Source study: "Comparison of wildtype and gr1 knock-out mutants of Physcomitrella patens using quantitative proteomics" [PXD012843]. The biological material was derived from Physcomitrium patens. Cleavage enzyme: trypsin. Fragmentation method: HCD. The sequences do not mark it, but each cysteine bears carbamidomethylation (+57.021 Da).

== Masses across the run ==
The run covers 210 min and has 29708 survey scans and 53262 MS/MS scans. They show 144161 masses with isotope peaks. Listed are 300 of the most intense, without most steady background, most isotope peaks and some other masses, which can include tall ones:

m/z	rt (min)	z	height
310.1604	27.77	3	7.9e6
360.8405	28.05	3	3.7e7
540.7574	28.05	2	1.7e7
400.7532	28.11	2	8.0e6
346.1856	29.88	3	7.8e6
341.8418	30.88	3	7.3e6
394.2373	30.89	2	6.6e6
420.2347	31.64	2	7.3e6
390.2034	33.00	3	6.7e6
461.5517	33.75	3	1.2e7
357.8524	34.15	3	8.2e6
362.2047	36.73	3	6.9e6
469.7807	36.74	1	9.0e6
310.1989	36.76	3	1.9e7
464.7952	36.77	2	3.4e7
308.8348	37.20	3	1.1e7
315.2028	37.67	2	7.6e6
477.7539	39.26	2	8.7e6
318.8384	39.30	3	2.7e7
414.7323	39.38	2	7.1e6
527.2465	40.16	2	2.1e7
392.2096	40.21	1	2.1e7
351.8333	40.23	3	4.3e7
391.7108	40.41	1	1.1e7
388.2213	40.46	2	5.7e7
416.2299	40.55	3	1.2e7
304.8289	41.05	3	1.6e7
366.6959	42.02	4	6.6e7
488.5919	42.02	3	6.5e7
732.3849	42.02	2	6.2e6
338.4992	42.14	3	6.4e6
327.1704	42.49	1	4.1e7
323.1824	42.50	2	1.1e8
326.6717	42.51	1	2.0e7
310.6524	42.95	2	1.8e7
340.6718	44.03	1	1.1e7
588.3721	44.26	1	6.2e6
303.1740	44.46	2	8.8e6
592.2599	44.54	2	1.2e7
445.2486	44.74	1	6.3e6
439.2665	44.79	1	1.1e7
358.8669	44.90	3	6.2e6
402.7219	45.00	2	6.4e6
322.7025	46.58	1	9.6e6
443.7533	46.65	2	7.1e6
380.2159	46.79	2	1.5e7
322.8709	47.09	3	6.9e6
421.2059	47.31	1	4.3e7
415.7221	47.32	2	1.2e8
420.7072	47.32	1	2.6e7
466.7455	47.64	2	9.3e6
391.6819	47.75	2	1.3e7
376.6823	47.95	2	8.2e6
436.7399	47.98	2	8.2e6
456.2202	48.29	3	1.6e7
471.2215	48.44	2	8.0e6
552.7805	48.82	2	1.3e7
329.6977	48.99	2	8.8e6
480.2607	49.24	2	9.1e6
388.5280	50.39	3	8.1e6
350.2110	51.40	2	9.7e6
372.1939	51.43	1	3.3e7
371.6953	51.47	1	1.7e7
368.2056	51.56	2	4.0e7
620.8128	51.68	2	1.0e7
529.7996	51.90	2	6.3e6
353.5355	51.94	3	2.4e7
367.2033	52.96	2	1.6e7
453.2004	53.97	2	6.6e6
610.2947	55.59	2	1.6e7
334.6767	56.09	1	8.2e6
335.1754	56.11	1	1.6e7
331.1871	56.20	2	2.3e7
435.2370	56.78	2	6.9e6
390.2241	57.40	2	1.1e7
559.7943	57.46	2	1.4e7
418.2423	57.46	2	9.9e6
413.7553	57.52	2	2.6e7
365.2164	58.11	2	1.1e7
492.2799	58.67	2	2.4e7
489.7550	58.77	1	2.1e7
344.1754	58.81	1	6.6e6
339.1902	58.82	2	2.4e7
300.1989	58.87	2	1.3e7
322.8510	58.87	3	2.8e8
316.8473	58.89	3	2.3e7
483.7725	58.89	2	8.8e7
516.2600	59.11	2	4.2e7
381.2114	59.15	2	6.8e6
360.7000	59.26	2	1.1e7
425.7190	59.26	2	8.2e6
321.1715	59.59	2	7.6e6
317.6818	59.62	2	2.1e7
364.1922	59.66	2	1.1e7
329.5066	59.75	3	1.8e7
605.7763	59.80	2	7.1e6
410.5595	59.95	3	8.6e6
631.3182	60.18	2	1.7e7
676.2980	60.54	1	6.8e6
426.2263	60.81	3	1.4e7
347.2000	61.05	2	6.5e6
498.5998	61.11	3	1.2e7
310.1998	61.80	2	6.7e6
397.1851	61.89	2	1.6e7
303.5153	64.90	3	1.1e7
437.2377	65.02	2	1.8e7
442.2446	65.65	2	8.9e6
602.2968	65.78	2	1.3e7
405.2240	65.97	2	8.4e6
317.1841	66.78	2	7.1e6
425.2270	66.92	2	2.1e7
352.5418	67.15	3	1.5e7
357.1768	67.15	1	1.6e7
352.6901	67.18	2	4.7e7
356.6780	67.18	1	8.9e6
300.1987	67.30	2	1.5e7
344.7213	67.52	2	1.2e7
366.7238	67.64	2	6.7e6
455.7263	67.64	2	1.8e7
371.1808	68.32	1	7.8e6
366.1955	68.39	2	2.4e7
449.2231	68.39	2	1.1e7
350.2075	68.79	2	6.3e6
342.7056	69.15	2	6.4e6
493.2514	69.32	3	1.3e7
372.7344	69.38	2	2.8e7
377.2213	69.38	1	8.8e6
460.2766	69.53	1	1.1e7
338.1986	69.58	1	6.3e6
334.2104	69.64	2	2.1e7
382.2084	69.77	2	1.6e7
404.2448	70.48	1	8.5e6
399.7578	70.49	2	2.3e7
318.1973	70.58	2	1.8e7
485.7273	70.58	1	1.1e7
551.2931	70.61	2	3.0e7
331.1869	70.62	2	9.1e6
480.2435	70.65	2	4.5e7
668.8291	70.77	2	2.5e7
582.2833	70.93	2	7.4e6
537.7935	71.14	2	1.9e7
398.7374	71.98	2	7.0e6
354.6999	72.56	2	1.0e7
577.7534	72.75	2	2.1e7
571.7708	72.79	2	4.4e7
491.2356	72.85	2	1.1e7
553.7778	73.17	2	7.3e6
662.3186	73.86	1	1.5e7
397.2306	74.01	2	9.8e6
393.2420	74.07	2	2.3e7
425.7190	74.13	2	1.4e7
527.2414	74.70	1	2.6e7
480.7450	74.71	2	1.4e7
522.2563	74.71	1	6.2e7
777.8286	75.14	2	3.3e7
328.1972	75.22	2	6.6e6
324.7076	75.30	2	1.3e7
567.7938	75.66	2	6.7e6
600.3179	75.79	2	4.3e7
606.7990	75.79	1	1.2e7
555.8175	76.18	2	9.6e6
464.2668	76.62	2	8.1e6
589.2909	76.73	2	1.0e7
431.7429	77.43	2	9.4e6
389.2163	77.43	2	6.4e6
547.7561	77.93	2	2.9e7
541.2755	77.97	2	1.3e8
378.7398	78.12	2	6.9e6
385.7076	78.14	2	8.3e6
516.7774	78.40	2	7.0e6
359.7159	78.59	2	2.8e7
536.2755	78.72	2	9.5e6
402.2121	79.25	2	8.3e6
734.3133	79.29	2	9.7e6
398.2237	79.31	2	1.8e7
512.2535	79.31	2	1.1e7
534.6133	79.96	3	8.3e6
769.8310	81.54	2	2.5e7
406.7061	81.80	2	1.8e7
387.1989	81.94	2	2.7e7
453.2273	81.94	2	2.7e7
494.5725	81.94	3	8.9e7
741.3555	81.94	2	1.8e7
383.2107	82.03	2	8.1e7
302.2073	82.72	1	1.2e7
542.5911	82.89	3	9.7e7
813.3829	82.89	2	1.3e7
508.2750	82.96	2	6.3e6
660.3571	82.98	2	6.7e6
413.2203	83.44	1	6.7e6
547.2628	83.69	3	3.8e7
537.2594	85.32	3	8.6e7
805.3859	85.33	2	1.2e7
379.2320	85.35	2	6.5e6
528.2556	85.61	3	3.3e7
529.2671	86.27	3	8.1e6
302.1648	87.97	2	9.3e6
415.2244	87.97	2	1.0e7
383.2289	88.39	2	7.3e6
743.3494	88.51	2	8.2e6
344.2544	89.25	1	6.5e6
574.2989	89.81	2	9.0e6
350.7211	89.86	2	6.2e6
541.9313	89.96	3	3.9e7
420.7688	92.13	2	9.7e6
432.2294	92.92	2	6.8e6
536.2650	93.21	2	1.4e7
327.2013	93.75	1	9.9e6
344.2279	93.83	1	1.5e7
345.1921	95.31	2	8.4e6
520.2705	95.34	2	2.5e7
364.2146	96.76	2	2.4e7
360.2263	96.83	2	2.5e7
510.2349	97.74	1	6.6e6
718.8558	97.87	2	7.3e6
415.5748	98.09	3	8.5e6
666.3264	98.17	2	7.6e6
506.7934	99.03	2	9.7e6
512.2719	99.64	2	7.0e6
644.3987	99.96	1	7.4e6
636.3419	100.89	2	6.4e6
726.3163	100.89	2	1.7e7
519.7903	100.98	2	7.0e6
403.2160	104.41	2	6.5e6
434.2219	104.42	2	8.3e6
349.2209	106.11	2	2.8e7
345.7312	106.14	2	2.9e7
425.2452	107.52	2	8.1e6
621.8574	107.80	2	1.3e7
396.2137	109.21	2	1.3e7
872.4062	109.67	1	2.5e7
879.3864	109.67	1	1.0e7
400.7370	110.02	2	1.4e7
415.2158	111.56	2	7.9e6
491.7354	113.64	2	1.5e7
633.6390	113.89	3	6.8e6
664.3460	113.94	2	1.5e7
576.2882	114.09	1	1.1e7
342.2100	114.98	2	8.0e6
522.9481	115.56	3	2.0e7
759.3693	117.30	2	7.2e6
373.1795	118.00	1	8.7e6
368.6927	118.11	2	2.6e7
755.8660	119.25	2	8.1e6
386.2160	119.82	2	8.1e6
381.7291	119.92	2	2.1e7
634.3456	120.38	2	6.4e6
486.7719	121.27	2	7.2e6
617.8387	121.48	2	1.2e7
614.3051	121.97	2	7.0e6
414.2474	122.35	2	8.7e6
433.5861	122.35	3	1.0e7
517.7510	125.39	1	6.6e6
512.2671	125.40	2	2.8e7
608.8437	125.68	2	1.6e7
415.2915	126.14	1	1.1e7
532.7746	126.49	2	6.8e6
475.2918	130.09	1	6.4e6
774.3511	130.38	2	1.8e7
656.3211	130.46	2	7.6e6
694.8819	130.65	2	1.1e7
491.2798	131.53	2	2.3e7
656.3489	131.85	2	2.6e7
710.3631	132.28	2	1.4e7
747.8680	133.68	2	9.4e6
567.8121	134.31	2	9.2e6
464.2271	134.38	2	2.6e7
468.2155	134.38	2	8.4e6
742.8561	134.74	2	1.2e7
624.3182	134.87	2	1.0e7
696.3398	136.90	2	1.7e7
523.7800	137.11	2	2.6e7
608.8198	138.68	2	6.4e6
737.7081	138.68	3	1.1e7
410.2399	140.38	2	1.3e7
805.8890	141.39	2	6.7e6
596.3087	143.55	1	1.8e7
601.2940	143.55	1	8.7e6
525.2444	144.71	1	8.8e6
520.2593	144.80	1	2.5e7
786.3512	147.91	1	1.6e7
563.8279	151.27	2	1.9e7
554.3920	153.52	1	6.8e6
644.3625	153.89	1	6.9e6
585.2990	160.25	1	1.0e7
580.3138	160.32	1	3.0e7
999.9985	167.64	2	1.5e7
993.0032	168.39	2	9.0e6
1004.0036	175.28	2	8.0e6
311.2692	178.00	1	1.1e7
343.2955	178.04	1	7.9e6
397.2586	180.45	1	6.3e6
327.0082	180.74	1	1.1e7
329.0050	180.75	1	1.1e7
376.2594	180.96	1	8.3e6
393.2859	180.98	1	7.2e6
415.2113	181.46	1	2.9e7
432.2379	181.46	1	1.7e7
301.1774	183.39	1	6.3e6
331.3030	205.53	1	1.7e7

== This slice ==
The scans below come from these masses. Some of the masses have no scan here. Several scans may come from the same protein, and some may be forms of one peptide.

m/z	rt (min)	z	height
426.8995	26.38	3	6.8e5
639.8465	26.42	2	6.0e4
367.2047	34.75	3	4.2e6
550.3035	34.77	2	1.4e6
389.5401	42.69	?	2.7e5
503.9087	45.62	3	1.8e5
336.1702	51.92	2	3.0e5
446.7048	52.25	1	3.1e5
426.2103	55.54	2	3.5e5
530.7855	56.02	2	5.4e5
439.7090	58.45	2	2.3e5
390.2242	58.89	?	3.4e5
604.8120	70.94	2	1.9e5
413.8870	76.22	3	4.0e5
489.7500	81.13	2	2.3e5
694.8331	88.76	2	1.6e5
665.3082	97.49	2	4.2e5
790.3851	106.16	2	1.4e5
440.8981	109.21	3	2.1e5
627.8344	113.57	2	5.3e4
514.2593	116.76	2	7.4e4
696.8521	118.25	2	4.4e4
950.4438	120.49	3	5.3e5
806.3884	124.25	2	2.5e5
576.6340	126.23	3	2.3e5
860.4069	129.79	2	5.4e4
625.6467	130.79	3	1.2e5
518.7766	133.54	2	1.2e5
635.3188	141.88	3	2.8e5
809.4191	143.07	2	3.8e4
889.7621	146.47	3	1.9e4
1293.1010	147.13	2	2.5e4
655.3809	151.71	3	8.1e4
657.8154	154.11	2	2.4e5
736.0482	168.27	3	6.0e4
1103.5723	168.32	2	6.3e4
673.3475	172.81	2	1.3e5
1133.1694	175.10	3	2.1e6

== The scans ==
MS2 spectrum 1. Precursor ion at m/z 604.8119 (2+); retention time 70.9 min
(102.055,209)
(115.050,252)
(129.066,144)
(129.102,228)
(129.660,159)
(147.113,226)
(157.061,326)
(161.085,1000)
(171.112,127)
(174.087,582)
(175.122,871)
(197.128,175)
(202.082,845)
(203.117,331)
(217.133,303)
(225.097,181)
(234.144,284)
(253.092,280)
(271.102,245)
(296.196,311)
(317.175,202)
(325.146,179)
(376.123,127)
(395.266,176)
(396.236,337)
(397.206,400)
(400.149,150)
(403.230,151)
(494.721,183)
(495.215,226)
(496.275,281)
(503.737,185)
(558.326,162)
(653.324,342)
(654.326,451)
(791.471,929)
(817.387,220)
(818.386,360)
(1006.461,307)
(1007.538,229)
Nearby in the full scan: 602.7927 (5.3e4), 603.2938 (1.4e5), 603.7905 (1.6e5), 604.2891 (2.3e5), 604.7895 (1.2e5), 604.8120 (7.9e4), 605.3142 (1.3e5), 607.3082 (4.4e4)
Putative IDs:
1) NSSEPVVVYSK	secure
From: Glutaredoxin domain-containing protein (LOC112280307, A0A2K1KTP0)
Assigned peaks:
102.055: immonium E
129.102: y1-H2O
147.113: y1
174.087: a2
202.082: b2
234.144: y2
271.102: b3-H2O
296.196: PVV internal
395.266: PVVV internal
396.236: y7(2+)
397.206: y3
400.149: b4-H2O
496.275: y4
558.326: PVVVY internal
791.471: y7
1007.538: y9

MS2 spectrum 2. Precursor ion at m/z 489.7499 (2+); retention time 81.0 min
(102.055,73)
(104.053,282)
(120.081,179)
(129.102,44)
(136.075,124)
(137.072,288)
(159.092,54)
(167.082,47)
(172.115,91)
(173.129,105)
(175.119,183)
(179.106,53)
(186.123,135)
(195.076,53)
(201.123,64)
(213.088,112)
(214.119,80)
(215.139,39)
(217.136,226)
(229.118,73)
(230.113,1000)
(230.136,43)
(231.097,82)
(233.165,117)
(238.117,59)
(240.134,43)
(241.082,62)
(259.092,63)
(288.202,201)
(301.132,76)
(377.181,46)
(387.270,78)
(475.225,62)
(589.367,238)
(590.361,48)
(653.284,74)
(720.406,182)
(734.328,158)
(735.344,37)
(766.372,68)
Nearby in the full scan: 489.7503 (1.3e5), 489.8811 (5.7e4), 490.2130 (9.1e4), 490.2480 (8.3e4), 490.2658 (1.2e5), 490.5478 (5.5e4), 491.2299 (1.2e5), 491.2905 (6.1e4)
Putative IDs:
1) EEMTTVLR	secure
From: 60S ribosomal protein L36 (LOC112291862, A0A2K1LAK2)
Assigned peaks:
102.055: a1
104.053: immonium M
175.119: y1
231.097: a2
241.082: b2-H2O
259.092: b2
288.202: y2
387.270: y3
589.367: y5
720.406: y6

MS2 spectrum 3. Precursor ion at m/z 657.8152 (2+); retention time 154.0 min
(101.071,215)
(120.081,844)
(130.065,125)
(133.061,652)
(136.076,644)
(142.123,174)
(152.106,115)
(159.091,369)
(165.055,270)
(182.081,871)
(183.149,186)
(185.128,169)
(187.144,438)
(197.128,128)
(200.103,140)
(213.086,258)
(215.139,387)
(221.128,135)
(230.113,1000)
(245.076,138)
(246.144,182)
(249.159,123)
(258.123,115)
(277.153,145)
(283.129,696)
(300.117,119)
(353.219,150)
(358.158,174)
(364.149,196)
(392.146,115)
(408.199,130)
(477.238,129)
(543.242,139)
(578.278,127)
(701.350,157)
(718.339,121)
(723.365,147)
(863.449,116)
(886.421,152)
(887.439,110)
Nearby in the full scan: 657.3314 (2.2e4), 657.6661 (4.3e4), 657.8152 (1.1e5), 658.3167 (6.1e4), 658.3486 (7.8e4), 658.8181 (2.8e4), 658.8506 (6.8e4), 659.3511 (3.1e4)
Putative IDs:
1) LTFDEINAQTY	favoured
From: 33 kDa subunit of oxygen evolving system of photosystem II (PHYPA_006634, A9SA96), if the peptide is right
Assigned peaks:
101.071: immonium Q
120.081: immonium F
136.076: immonium Y
182.081: y1
187.144: a2
197.128: b2-H2O
200.103: AQ internal
215.139: b2
230.113: QT internal
245.076: DE internal
283.129: y2
358.158: DEI internal
364.149: TFD internal
392.146: FDE internal
477.238: b4
701.350: b6-H2O
886.421: b8-H2O

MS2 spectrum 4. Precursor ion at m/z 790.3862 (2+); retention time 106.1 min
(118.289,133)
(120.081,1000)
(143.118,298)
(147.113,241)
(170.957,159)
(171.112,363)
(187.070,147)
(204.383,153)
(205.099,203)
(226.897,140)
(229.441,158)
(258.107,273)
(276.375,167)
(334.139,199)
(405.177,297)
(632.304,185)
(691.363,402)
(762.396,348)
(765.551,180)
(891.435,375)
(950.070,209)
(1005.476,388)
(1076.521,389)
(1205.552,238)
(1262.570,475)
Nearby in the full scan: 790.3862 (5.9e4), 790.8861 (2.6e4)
Putative IDs:
1) VAFGEANEASSADALK	secure
From: Uncharacterized protein (LOC112285486, A9T8N7)
Assigned peaks:
120.081: immonium F
143.118: a2
147.113: y1
171.112: b2
187.070: GE internal
258.107: GEA internal
334.139: FGE internal
405.177: AFGE internal
691.363: y7
762.396: y8
891.435: y9
1005.476: y10
1076.521: y11
1205.552: y12
1262.570: y13

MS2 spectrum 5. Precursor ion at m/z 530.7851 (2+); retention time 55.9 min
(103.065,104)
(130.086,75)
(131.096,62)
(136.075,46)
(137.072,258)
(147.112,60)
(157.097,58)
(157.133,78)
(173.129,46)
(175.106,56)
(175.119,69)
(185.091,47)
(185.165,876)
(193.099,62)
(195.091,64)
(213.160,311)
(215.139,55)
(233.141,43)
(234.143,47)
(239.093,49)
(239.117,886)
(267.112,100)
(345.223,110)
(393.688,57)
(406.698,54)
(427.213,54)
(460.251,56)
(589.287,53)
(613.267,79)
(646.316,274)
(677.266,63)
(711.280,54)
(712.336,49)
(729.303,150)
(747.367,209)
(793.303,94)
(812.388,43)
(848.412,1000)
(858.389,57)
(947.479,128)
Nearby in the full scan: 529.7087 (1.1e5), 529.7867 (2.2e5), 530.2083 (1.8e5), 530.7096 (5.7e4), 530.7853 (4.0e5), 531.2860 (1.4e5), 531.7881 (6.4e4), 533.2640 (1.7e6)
Putative IDs:
1) IVTTGEDVAR	secure
From: Uncharacterized protein (LOC112285486, A9T8N7)
Assigned peaks:
175.119: y1
185.165: a2
213.160: b2
345.223: y3
460.251: y4
646.316: y6
747.367: y7
848.412: y8
947.479: y9

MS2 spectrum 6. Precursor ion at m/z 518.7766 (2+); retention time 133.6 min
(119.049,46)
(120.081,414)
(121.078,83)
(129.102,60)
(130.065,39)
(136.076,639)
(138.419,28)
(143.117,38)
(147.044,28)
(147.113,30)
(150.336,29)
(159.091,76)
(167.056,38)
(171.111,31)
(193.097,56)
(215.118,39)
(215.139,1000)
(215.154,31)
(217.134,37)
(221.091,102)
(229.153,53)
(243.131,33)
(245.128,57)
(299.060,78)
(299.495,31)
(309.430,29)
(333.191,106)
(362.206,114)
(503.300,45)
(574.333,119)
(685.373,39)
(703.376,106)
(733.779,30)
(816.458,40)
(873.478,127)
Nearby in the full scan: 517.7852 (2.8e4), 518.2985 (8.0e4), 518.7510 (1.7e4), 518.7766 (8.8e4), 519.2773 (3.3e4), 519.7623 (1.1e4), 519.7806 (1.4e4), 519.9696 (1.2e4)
Putative IDs:
1) YGLEAGLWK	secure
From: DUF1279 domain-containing protein (LOC112291567, A0A2K1JIB9)
Assigned peaks:
129.102: y1-H2O
136.076: immonium Y
147.113: y1
159.091: immonium W
193.097: a2
221.091: b2
333.191: y2
503.300: y4
574.333: y5
703.376: y6
816.458: y7
873.478: y8

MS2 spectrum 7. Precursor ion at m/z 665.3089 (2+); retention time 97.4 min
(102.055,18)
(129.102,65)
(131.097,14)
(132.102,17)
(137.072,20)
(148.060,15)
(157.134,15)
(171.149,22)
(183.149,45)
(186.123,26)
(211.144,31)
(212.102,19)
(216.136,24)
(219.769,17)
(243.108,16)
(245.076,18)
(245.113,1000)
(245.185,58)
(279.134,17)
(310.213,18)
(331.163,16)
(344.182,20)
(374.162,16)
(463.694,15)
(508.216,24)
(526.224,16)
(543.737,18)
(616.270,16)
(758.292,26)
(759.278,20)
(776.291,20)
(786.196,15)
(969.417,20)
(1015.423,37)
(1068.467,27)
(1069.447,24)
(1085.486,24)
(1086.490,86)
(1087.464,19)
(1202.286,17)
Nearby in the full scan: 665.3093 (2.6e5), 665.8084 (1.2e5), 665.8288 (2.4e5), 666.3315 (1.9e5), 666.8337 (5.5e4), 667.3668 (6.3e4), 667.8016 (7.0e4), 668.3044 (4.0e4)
Putative IDs:
1) GSGTANQCPIVPE	secure
From: 33 kDa subunit of oxygen evolving system of photosystem II (PHYPA_006634, A9SA96)
Assigned peaks:
102.055: immonium E
148.060: y1
183.149: PI-CO internal
211.144: PI internal
243.108: NQ internal
245.113: y2
310.213: PIV internal
344.182: y3
374.162: b5
616.270: b7
758.292: b8-H2O
759.278: b8-NH3
776.291: b8
969.417: b10-NH3
1068.467: b11-NH3
1085.486: b11

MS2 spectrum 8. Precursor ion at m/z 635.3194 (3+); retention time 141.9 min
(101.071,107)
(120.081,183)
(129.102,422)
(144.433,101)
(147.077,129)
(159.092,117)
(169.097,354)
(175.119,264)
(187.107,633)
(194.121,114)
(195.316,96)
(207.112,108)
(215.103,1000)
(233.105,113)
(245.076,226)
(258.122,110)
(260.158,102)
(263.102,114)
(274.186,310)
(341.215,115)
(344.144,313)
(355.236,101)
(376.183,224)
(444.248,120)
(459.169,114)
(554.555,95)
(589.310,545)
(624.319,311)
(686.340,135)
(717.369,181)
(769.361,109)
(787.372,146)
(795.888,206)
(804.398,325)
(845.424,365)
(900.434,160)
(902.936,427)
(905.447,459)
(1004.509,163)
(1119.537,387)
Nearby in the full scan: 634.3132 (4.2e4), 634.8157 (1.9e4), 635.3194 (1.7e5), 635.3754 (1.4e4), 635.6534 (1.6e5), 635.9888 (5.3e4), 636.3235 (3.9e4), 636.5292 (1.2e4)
Putative IDs:
1) VDVDEVKDVTSQWEVR	secure
From: Thioredoxin domain-containing protein (LOC112292720, A0A7I4D2L6)
Assigned peaks:
101.071: immonium Q
159.092: immonium W
175.119: y1
187.107: a2
215.103: b2
245.076: DE internal
274.186: y2
344.144: VDE internal
444.248: KDVT internal
459.169: DVDE internal
589.310: y4
624.319: y10(2+)
717.369: y5
787.372: y6-NH3
795.888: y13(2+)
804.398: y6
845.424: y14(2+)
900.434: b8
902.936: y15(2+)
905.447: y7
1004.509: y8
1119.537: y9

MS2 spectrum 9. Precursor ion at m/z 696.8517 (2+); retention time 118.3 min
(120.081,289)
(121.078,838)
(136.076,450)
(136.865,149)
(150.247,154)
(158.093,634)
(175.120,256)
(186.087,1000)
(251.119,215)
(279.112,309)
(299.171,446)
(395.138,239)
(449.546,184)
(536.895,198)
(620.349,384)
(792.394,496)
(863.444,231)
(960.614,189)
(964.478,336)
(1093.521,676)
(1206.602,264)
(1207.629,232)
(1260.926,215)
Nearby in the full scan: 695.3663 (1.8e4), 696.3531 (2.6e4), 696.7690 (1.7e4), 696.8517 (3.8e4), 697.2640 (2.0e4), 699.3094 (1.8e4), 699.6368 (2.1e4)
Putative IDs:
1) NAIETAGDFGQIR selected as M+1	secure
From: COBRA C-terminal domain-containing protein (LOC112294816, A0A2K1J2Z2)
Assigned peaks:
120.081: immonium F
158.093: a2
175.120: y1
186.087: b2
299.171: b3
620.349: y5
792.394: y7
863.444: y8
964.478: y9
1093.521: y10
1206.602: y11

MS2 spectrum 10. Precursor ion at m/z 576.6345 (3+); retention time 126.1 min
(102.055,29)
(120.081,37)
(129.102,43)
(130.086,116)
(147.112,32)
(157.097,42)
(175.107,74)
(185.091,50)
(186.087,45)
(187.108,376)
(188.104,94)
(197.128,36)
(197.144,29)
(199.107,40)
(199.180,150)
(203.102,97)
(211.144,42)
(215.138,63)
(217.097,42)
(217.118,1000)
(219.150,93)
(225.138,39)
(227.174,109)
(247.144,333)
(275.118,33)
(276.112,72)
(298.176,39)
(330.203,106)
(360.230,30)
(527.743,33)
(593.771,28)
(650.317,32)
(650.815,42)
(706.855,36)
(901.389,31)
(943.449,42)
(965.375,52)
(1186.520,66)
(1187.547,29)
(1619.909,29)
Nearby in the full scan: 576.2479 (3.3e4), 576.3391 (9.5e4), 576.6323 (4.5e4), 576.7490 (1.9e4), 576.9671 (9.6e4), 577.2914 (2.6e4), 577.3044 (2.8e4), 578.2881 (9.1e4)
Putative IDs:
1) TTILIDQGDADKFYK	probable
From: S-formylglutathione hydrolase (LOC112288905, A0A2K1JU13)
Assigned peaks:
120.081: immonium F
129.102: y1-H2O
130.086: y1-NH3
147.112: y1
175.107: a2
185.091: b2-H2O
203.102: b2
298.176: b3-H2O
527.743: y9-NH3(2+)
593.771: y10(2+)
650.317: y11(2+)
650.815: y11(2+) isotope
706.855: y12(2+)
943.449: y8

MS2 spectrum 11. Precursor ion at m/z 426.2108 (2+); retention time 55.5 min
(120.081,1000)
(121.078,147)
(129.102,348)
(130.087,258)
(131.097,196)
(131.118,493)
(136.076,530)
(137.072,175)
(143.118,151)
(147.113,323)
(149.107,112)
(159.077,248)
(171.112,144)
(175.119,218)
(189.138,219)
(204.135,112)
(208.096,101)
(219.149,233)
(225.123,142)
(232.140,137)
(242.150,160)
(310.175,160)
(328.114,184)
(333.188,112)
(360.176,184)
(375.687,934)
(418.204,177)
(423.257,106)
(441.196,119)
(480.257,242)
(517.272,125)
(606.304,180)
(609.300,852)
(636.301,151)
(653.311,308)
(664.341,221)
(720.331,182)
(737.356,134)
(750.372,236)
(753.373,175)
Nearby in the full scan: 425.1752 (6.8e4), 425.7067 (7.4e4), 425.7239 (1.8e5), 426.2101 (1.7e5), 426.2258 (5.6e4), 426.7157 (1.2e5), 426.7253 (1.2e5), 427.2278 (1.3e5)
Putative IDs:
1) TPDDLYK	secure
From: 26S proteasome non-ATPase regulatory subunit 2 homolog (LOC112272641, A0A2K1IZ44)
Assigned peaks:
129.102: y1-H2O
130.087: y1-NH3
136.076: immonium Y
147.113: y1
171.112: a2
310.175: y2
328.114: PDD internal
375.687: y6(2+)
423.257: y3
441.196: PDDL internal
653.311: y5
750.372: y6
Likely interfering peptide: LQEFTGR/2 at m/z 425.72, with y1 175.119, y2 232.140, b2 242.150, y3 333.188, y4 480.257, y5 609.300, y6 737.356

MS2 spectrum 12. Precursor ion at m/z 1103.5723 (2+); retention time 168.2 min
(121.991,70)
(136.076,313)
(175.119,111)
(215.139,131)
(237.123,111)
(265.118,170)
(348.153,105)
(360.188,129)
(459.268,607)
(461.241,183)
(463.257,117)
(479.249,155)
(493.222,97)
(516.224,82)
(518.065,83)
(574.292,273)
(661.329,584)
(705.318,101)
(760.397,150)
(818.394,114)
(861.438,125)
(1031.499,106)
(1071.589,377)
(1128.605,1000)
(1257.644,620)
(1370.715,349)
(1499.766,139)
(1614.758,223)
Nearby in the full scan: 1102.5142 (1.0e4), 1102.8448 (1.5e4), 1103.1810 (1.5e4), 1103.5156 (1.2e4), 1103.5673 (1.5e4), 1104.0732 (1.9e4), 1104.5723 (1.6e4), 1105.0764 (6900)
Putative IDs:
1) LTYTLDEIEGPLTVSN(deam)GNLR	secure
From: 33 kDa subunit of oxygen evolving system of photosystem II (PHYPA_006634, A9SA96)
Assigned peaks:
136.076: immonium Y
175.119: y1
215.139: b2
237.123: TY-CO internal
265.118: TY internal
360.188: b3-H2O
459.268: y4
461.241: b4-H2O
479.249: b4
574.292: y5
661.329: y6
760.397: y7
818.394: b7-H2O
861.438: y8
1071.589: y10
1128.605: y11
1257.644: y12
1370.715: y13
1499.766: y14

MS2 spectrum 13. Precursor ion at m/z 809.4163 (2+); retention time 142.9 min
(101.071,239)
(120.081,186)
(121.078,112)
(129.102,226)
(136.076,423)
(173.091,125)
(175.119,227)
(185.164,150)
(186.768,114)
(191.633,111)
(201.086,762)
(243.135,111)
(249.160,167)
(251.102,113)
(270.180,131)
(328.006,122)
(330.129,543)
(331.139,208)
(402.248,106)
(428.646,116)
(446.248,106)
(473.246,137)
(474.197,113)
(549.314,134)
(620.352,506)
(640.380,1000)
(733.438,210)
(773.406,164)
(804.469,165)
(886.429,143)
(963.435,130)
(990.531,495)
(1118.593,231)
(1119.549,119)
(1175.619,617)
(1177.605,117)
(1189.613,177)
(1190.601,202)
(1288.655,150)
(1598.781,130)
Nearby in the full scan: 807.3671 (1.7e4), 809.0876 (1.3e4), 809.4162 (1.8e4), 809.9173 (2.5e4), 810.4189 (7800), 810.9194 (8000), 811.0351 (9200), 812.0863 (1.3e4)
Putative IDs:
1) AEELGQGEAIAFNLR	secure
From: a variant or close relative of acetyl-CoA carboxytransferase (LOC112275096, A0A2K1IMA2)
Assigned peaks:
101.071: immonium Q
120.081: immonium F
173.091: a2
175.119: y1
201.086: b2
243.135: EL internal
330.129: b3
402.248: y3
549.314: y4
620.352: y5
733.438: y6
804.469: y7
990.531: y9
1118.593: y10
1175.619: y11

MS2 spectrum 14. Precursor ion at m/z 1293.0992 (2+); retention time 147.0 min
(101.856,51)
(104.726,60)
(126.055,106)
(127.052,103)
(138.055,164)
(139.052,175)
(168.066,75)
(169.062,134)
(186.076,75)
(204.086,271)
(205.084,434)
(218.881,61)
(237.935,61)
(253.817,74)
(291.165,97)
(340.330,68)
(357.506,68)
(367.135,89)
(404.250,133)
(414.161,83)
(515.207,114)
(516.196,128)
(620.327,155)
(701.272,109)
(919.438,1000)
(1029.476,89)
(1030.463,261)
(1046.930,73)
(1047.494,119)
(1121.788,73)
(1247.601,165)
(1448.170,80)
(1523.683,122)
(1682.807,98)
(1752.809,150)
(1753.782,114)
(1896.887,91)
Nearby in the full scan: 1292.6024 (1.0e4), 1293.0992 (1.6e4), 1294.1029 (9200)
Putative IDs:
1) SNTETGEIAGTFESIQPSDTDLGSK selected as M+1	probable
From: 33 kDa subunit of oxygen evolving system of photosystem II (PHYPA_006634, A9SA96)
Assigned peaks:
291.165: y3
404.250: y4
414.161: b4-H2O
515.207: b5-H2O
516.196: b5-NH3
620.327: y6
701.272: b7-H2O
919.438: y9
1029.476: y10-H2O
1030.463: y10-NH3
1047.494: y10
1247.601: y12
1752.809: y17

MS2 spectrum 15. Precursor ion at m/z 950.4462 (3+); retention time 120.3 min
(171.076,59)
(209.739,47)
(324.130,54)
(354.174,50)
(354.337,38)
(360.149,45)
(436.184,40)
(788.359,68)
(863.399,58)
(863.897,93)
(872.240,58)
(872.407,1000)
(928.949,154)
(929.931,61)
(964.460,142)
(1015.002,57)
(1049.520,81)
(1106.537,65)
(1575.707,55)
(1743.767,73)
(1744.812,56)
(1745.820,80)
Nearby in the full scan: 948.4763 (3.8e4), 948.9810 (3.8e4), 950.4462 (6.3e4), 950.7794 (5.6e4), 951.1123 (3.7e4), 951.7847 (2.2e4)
Putative IDs:
1) GGSTGYDNAVALPAGGAGDEEELAKENEK	probable
From: 33 kDa subunit of oxygen evolving system of photosystem II (PHYPA_006634, A9SA96)
Assigned peaks:
354.174: PAGGA internal
360.149: b5
788.359: y15(2+)
863.399: y17-H2O(2+)
863.897: y17-NH3(2+)
872.407: y17(2+)
928.949: y18(2+)
964.460: y19(2+)
1049.520: y21(2+)
1106.537: y22(2+)
1575.707: y15
1743.767: b20-NH3

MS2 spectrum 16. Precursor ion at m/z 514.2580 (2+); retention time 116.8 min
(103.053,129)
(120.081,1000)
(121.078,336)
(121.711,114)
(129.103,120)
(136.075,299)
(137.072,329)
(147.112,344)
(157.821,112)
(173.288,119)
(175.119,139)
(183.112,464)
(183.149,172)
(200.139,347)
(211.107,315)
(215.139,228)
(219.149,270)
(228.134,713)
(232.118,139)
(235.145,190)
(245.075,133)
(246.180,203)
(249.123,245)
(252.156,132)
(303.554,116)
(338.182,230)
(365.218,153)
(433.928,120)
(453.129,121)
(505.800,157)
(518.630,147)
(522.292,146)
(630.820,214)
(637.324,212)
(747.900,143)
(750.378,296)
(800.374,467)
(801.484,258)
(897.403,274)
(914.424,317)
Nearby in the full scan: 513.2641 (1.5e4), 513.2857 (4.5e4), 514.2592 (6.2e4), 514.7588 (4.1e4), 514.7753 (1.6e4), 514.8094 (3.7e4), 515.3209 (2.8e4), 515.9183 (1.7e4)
Putative IDs:
1) LNYDEFVK	secure
From: Rhodanese domain-containing protein (LOC112273511, A0A2K1IV25)
Assigned peaks:
120.081: immonium F
129.103: y1-H2O
136.075: immonium Y
147.112: y1
200.139: a2
211.107: b2-NH3
228.134: b2
245.075: DE internal
246.180: y2
522.292: y4
637.324: y5
800.374: y6
897.403: y7-NH3
914.424: y7

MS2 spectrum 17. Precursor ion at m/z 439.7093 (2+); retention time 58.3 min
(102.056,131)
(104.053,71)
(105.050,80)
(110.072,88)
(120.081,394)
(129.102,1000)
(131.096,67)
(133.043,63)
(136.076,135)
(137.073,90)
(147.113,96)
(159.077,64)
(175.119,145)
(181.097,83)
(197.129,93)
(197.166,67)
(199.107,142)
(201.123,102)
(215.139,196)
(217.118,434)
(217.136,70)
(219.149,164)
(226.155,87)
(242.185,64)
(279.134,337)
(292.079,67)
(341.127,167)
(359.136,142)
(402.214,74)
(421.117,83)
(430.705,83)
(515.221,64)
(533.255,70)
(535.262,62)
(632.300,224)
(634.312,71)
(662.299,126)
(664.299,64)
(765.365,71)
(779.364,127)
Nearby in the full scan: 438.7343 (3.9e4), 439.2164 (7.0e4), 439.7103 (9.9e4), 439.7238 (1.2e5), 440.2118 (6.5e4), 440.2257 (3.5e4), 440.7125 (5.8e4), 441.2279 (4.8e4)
Putative IDs:
1) KLCMEPT	probable
From: 33 kDa subunit of oxygen evolving system of photosystem II (PHYPA_006634, A9SA96)
Assigned peaks:
102.056: y1-H2O
104.053: immonium M
133.043: immonium C(cam)
199.107: y2-H2O
217.118: y2
242.185: b2
402.214: b3
421.117: CME internal
430.705: p-H2O(2+)
533.255: b4
662.299: b5

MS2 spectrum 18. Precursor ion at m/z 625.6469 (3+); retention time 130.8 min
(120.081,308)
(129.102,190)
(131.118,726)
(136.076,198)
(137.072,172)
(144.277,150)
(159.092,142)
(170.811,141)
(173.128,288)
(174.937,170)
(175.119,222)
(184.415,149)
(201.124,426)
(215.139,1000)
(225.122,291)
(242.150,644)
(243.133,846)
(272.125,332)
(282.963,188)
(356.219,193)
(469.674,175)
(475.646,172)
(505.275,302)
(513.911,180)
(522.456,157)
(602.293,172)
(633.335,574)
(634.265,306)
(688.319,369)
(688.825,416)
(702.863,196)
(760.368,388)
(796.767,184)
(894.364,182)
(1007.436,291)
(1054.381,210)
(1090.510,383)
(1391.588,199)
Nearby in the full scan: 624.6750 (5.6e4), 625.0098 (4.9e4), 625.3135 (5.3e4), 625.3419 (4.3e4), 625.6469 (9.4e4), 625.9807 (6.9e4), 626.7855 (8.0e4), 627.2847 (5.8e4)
Putative IDs:
1) LQGTVGDIGSWGHEYVR selected as M+1	probable
From: 26S proteasome non-ATPase regulatory subunit 2 homolog (LOC112272641, A0A2K1IZ44)
Assigned peaks:
136.076: immonium Y
159.092: immonium W
175.119: y1
225.122: b2-NH3
242.150: b2
272.125: VGD internal
602.293: y10(2+)
688.319: y12(2+)
688.825: y12(2+) isotope
760.368: y6
1090.510: y9

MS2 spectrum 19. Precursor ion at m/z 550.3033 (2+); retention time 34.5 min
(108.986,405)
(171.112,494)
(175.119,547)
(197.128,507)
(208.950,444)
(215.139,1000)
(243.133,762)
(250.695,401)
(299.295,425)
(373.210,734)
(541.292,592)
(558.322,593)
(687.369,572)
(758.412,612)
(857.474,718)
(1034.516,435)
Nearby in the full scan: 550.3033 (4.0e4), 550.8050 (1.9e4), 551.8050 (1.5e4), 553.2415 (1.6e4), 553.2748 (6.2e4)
Putative IDs:
1) ELVAEGKPEK	secure
From: 33 kDa subunit of oxygen evolving system of photosystem II (PHYPA_006634, A9SA96)
Assigned peaks:
171.112: VA internal
215.139: a2
243.133: b2
373.210: y3
541.292: p-H2O(2+)
558.322: y5
687.369: y6
758.412: y7
857.474: y8

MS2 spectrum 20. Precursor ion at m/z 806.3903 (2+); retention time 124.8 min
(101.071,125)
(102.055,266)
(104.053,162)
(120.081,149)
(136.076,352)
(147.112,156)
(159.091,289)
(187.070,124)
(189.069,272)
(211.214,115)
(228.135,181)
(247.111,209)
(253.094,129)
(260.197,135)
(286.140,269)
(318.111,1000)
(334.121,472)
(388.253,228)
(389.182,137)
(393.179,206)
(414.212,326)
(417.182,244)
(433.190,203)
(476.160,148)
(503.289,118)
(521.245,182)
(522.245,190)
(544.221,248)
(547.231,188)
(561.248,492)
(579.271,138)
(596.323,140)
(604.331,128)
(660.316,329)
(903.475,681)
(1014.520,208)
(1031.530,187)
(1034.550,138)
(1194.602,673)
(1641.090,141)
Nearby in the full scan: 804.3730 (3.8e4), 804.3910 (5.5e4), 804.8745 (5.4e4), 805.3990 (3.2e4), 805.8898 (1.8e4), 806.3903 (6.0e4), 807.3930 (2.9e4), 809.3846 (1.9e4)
Putative IDs:
1) MGEVYQGEITDGALK selected as M+1	secure
From: acetyl-CoA carboxytransferase (LOC112275096, A0A2K1IMA2)
Assigned peaks:
101.071: immonium Q
102.055: immonium E
104.053: immonium M
136.076: immonium Y
147.112: y1
187.070: GE internal
189.069: b2
260.197: y2
286.140: GEV internal
318.111: b3
388.253: y4
389.182: a4
417.182: b4
503.289: y5
604.331: y6
903.475: y9
1014.520: y10-NH3
1031.530: y10
1194.602: y11

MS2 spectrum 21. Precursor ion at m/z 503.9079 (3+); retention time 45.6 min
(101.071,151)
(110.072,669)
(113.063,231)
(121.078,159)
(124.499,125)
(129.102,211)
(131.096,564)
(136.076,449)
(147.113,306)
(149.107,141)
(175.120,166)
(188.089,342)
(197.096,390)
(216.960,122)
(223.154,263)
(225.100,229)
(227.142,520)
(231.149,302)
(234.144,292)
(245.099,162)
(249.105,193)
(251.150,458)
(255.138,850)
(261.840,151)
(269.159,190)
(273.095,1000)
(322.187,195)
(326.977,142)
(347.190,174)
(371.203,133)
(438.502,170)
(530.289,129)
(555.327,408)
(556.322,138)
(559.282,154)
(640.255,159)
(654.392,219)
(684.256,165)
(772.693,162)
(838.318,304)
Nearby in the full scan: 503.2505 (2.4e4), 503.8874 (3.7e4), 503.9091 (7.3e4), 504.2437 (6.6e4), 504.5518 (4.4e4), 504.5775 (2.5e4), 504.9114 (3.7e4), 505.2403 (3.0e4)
Putative IDs:
1) HIGGCDDTVALHSK	probable
From: Glutaredoxin domain-containing protein (LOC112280307, A0A2K1KTP0)
Assigned peaks:
110.072: immonium H
129.102: y1-H2O
147.113: y1
223.154: a2
234.144: y2
251.150: b2
269.159: y5-H2O(2+)
322.187: ALH internal
371.203: y3
555.327: y5
640.255: b6
654.392: y6
838.318: b8-H2O

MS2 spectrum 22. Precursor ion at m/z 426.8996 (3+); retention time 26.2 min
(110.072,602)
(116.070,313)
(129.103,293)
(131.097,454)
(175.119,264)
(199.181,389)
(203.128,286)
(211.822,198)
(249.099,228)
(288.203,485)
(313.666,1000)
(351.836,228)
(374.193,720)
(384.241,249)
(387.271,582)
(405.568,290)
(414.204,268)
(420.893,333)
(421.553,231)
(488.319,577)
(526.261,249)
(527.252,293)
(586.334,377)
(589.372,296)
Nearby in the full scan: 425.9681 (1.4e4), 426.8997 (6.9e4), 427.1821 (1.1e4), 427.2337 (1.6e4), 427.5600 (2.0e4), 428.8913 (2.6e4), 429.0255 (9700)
Against scan 2, the neutral mass is about 300.19 Da heavier. Recurring here: scan 2's y1, y2, y3 and y5.
Putative IDs:
1) KREEM(ox)TTVLR	secure
From: 60S ribosomal protein L36 (LOC112291862, A0A2K1LAK2)
Assigned peaks:
175.119: y1
288.203: y2
387.271: y3
405.568: p-CH4SO(3+)
420.893: p-H2O(3+)
488.319: y4
526.261: b4-NH3
589.372: y5

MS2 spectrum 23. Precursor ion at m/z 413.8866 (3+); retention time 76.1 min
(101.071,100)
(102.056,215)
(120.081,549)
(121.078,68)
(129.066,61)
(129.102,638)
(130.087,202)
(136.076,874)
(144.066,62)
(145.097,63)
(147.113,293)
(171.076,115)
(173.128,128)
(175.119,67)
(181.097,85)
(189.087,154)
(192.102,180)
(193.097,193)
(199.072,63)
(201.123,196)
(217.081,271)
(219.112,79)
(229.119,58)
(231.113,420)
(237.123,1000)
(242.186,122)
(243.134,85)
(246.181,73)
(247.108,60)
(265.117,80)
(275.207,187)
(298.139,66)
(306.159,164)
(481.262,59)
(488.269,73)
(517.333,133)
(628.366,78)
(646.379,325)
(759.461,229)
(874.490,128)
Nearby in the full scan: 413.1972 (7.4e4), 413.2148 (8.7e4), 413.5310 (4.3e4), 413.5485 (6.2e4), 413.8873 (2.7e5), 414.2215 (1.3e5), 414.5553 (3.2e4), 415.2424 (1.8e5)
Putative IDs:
1) TYTDIEELKK	secure
From: tyrosine--tRNA ligase (LOC112283512, A9RKG5)
Assigned peaks:
102.056: immonium E
129.102: y1-H2O
130.087: y1-NH3
136.076: immonium Y
147.113: y1
189.087: TD-CO internal
199.072: TD-H2O internal
201.123: DI-CO internal
217.081: TD internal
229.119: DI internal
237.123: a2
242.186: LK internal
243.134: IE internal
247.108: b2-H2O
265.117: b2
275.207: y2
488.269: y8(2+)
517.333: y4
628.366: y5-H2O
646.379: y5
759.461: y6
874.490: y7

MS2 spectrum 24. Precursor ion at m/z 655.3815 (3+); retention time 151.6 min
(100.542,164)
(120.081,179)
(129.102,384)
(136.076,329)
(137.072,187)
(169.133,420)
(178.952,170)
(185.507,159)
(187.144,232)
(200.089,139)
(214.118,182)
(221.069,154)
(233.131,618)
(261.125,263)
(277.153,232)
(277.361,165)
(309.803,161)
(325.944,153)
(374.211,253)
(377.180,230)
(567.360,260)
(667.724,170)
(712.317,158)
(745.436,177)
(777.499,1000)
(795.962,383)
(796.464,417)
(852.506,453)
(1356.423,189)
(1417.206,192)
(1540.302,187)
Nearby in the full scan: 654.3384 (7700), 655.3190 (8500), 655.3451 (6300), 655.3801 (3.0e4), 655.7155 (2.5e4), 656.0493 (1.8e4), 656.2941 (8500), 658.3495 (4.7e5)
Putative IDs:
1) M(ox)LITLDENLKPLPVPVR	probable
From: 26S proteasome non-ATPase regulatory subunit 2 homolog (LOC112272641, A0A2K1IZ44)
Assigned peaks:
233.131: a2
261.125: b2
374.211: b3
567.360: y5
745.436: y13(2+)
777.499: y7
795.962: y14(2+)
796.464: y14(2+) isotope
852.506: y15(2+)

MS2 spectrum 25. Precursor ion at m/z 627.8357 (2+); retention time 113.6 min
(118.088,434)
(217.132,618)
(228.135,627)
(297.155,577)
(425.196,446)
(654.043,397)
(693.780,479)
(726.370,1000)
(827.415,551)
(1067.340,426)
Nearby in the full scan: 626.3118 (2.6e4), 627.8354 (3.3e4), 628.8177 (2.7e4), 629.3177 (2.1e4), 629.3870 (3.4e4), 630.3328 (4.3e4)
Putative IDs:
1) INSITPPGNWR	uncertain
2) LNSITPPGNWR	uncertain
I/L variants: identical fragment masses.
From: COBRA C-terminal domain-containing protein (LOC112294816, A0A2K1J2Z2)
Assigned peaks under the best match:
228.135: b2
297.155: b3-H2O
726.370: y6
827.415: y7

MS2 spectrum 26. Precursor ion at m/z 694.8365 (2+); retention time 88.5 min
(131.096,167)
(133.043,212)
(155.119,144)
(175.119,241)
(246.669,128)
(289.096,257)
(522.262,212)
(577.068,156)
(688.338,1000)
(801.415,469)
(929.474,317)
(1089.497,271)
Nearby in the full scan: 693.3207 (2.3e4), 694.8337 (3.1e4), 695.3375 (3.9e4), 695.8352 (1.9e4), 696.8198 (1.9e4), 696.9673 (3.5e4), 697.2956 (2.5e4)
Putative IDs:
1) ADICQLGNDQVR	probable
From: tyrosine--tRNA ligase (LOC112283512, A9RKG5)
Assigned peaks:
133.043: immonium C(cam)
175.119: y1
289.096: CQ internal
688.338: y6
801.415: y7
929.474: y8
1089.497: y9

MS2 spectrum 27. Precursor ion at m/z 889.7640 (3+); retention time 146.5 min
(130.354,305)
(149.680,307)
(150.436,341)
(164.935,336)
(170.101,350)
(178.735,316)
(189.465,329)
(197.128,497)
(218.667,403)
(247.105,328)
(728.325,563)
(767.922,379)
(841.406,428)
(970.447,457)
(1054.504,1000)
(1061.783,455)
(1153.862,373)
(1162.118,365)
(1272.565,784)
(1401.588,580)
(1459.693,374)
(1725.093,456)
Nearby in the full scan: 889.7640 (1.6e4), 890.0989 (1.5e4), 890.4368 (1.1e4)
Putative IDs:
1) VPSIIADNEDLVESSQEIDDVHDK	probable
From: Uncharacterized protein (LOC112294952, A0A2K1J0R5)
Assigned peaks:
197.128: b2
728.325: y6
841.406: y7
970.447: y8
1054.504: b10
1272.565: y11
1401.588: y12

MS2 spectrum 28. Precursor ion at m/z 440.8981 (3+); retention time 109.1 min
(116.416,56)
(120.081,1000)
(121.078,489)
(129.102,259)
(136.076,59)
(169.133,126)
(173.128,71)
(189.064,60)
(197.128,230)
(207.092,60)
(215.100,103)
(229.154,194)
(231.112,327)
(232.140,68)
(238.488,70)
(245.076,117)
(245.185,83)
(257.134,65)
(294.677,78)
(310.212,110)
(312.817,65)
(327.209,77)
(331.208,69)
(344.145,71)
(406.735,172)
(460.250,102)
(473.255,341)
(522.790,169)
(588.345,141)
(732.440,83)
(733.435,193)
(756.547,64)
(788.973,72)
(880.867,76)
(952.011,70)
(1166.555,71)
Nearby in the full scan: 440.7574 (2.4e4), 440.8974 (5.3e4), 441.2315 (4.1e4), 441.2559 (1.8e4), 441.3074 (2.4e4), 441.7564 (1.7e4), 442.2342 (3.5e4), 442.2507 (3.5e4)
Putative IDs:
1) EFVDEIKEVGR	secure
From: Rhodanese domain-containing protein (LOC112273511, A0A2K1IV25)
Assigned peaks:
120.081: immonium F
232.140: y2
294.677: y5(2+)
331.208: y3
344.145: VDE internal
406.735: y7-H2O(2+)
460.250: y4
473.255: y8(2+)
522.790: y9(2+)
588.345: y5

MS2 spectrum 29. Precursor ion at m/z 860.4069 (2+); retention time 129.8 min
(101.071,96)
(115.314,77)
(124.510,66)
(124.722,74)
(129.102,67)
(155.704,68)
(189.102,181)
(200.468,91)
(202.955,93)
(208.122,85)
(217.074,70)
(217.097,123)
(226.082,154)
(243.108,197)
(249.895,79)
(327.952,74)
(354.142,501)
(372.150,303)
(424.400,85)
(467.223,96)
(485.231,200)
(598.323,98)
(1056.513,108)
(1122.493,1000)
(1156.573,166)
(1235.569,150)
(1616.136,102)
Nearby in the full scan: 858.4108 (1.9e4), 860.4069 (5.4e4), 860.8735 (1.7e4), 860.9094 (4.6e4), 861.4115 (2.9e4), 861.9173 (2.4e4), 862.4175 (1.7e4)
Putative IDs:
1) ENQLLPENFEQACK	uncertain
From: S-formylglutathione hydrolase (LOC112288905, A0A2K1JU13), if the peptide is right
Assigned peaks:
101.071: immonium Q
129.102: y1-H2O
226.082: b2-H2O
243.108: NQ internal
354.142: b3-H2O
372.150: b3
467.223: b4-H2O
485.231: b4
598.323: b5
1122.493: y9
1235.569: y10

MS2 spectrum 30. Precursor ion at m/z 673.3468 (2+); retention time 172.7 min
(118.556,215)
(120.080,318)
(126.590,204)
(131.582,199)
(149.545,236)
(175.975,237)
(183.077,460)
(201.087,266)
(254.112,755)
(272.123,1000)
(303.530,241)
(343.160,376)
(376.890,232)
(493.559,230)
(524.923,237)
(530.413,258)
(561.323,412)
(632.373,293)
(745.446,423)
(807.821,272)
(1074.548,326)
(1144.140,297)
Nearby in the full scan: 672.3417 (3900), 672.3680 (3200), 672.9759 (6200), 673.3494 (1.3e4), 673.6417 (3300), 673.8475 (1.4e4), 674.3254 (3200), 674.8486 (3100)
Putative IDs:
1) (ac)-ASAAEELASVVEK	secure
From: tyrosine--tRNA ligase (LOC112283512, A9RKG5)
Assigned peaks:
183.077: b2-H2O
201.087: b2
254.112: b3-H2O
272.123: b3
343.160: b4
561.323: y5
632.373: y6
745.446: y7
1074.548: y10

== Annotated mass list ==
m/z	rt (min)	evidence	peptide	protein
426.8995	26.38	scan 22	KREEM(ox)TTVLR	60S ribosomal protein L36 (A0A2K1LAK2)
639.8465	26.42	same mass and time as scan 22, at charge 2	KREEM(ox)TTVLR	60S ribosomal protein L36 (A0A2K1LAK2)
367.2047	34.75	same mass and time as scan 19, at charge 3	ELVAEGKPEK	33 kDa subunit of oxygen evolving system of photosystem II (A9SA96)
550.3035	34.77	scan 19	ELVAEGKPEK	33 kDa subunit of oxygen evolving system of photosystem II (A9SA96)
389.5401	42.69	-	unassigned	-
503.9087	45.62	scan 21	HIGGCDDTVALHSK	Glutaredoxin domain-containing protein (A0A2K1KTP0)
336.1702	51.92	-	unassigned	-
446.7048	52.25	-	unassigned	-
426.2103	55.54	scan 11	TPDDLYK	26S proteasome non-ATPase regulatory subunit 2 homolog (A0A2K1IZ44)
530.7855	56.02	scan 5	IVTTGEDVAR	Uncharacterized protein (A9T8N7)
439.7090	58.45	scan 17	KLCMEPT	33 kDa subunit of oxygen evolving system of photosystem II (A9SA96)
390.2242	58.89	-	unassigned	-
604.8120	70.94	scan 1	NSSEPVVVYSK	Glutaredoxin domain-containing protein (A0A2K1KTP0)
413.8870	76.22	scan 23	TYTDIEELKK	tyrosine--tRNA ligase (A9RKG5)
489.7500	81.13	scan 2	EEMTTVLR	60S ribosomal protein L36 (A0A2K1LAK2)
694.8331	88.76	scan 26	ADICQLGNDQVR	tyrosine--tRNA ligase (A9RKG5)
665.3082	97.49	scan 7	GSGTANQCPIVPE	33 kDa subunit of oxygen evolving system of photosystem II (A9SA96)
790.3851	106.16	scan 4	VAFGEANEASSADALK	Uncharacterized protein (A9T8N7)
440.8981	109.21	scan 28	EFVDEIKEVGR	Rhodanese domain-containing protein (A0A2K1IV25)
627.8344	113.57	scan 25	INSITPPGNWR (I or L uncertain)	COBRA C-terminal domain-containing protein (A0A2K1J2Z2)
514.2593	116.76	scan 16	LNYDEFVK	Rhodanese domain-containing protein (A0A2K1IV25)
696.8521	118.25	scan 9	NAIETAGDFGQIR selected as M+1	COBRA C-terminal domain-containing protein (A0A2K1J2Z2)
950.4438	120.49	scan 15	GGSTGYDNAVALPAGGAGDEEELAKENEK	33 kDa subunit of oxygen evolving system of photosystem II (A9SA96)
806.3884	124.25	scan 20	MGEVYQGEITDGALK selected as M+1	acetyl-CoA carboxytransferase (A0A2K1IMA2)
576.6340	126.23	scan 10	TTILIDQGDADKFYK	S-formylglutathione hydrolase (A0A2K1JU13)
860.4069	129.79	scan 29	ENQLLPENFEQACK (uncertain)	S-formylglutathione hydrolase (A0A2K1JU13), if the peptide is right
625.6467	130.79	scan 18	LQGTVGDIGSWGHEYVR selected as M+1	26S proteasome non-ATPase regulatory subunit 2 homolog (A0A2K1IZ44)
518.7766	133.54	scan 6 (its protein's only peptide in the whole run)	YGLEAGLWK	DUF1279 domain-containing protein (A0A2K1JIB9) (rests on one peptide)
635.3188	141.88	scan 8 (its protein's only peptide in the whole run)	VDVDEVKDVTSQWEVR	Thioredoxin domain-containing protein (A0A7I4D2L6) (rests on one peptide)
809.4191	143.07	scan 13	AEELGQGEAIAFNLR	a variant or close relative of acetyl-CoA carboxytransferase (A0A2K1IMA2)
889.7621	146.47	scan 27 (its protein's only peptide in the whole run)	VPSIIADNEDLVESSQEIDDVHDK	Uncharacterized protein (A0A2K1J0R5) (rests on one peptide)
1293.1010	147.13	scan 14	SNTETGEIAGTFESIQPSDTDLGSK selected as M+1	33 kDa subunit of oxygen evolving system of photosystem II (A9SA96)
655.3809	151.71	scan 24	M(ox)LITLDENLKPLPVPVR	26S proteasome non-ATPase regulatory subunit 2 homolog (A0A2K1IZ44)
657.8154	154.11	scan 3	LTFDEINAQTY (uncertain)	33 kDa subunit of oxygen evolving system of photosystem II (A9SA96), if the peptide is right
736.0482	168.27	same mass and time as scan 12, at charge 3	LTYTLDEIEGPLTVSN(deam)GNLR	33 kDa subunit of oxygen evolving system of photosystem II (A9SA96)
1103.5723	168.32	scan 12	LTYTLDEIEGPLTVSN(deam)GNLR	33 kDa subunit of oxygen evolving system of photosystem II (A9SA96)
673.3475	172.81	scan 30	(ac)-ASAAEELASVVEK	tyrosine--tRNA ligase (A9RKG5)
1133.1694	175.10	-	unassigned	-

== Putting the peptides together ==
- Scans 1 and 21: 2 peptides of Glutaredoxin domain-containing protein (LOC112280307, A0A2K1KTP0). These scans cover residues 135-145 and 200-213 of its 228 residues.
- Scans 2 and 22: 2 peptides of 60S ribosomal protein L36 (LOC112291862, A0A2K1LAK2). These scans cover residues 89-98 of its 110 residues.
- Scans 4 and 5: 2 peptides of Uncharacterized protein (LOC112285486, A9T8N7). These scans cover residues 4-19 and 120-129 of its 251 residues.
- Scans 7, 12, 14, 15, 17 and 19: 6 peptides of 33 kDa subunit of oxygen evolving system of photosystem II (PHYPA_006634, A9SA96). These scans cover residues 102-114, 130-136, 162-181, 211-220, 242-270 and 286-310 of its 327 residues. Scan 3 may belong here too.
- Scans 9 and 25: 2 peptides of COBRA C-terminal domain-containing protein (LOC112294816, A0A2K1J2Z2). These scans cover residues 158-170 and 377-387 of its 668 residues.
- Scans 11, 18 and 24: 3 peptides of 26S proteasome non-ATPase regulatory subunit 2 homolog (LOC112272641, A0A2K1IZ44). These scans cover residues 148-164, 351-357 and 820-836 of its 903 residues.
- Scans 13 and 20: 2 peptides of acetyl-CoA carboxytransferase (LOC112275096, A0A2K1IMA2) or of its close relatives.
- Scans 16 and 28: 2 peptides of Rhodanese domain-containing protein (LOC112273511, A0A2K1IV25). These scans cover residues 67-74 and 347-357 of its 398 residues.
- Scans 23, 26 and 30: 3 peptides of tyrosine--tRNA ligase (LOC112283512, A9RKG5). These scans cover residues 2-14, 216-227 and 328-337 of its 388 residues.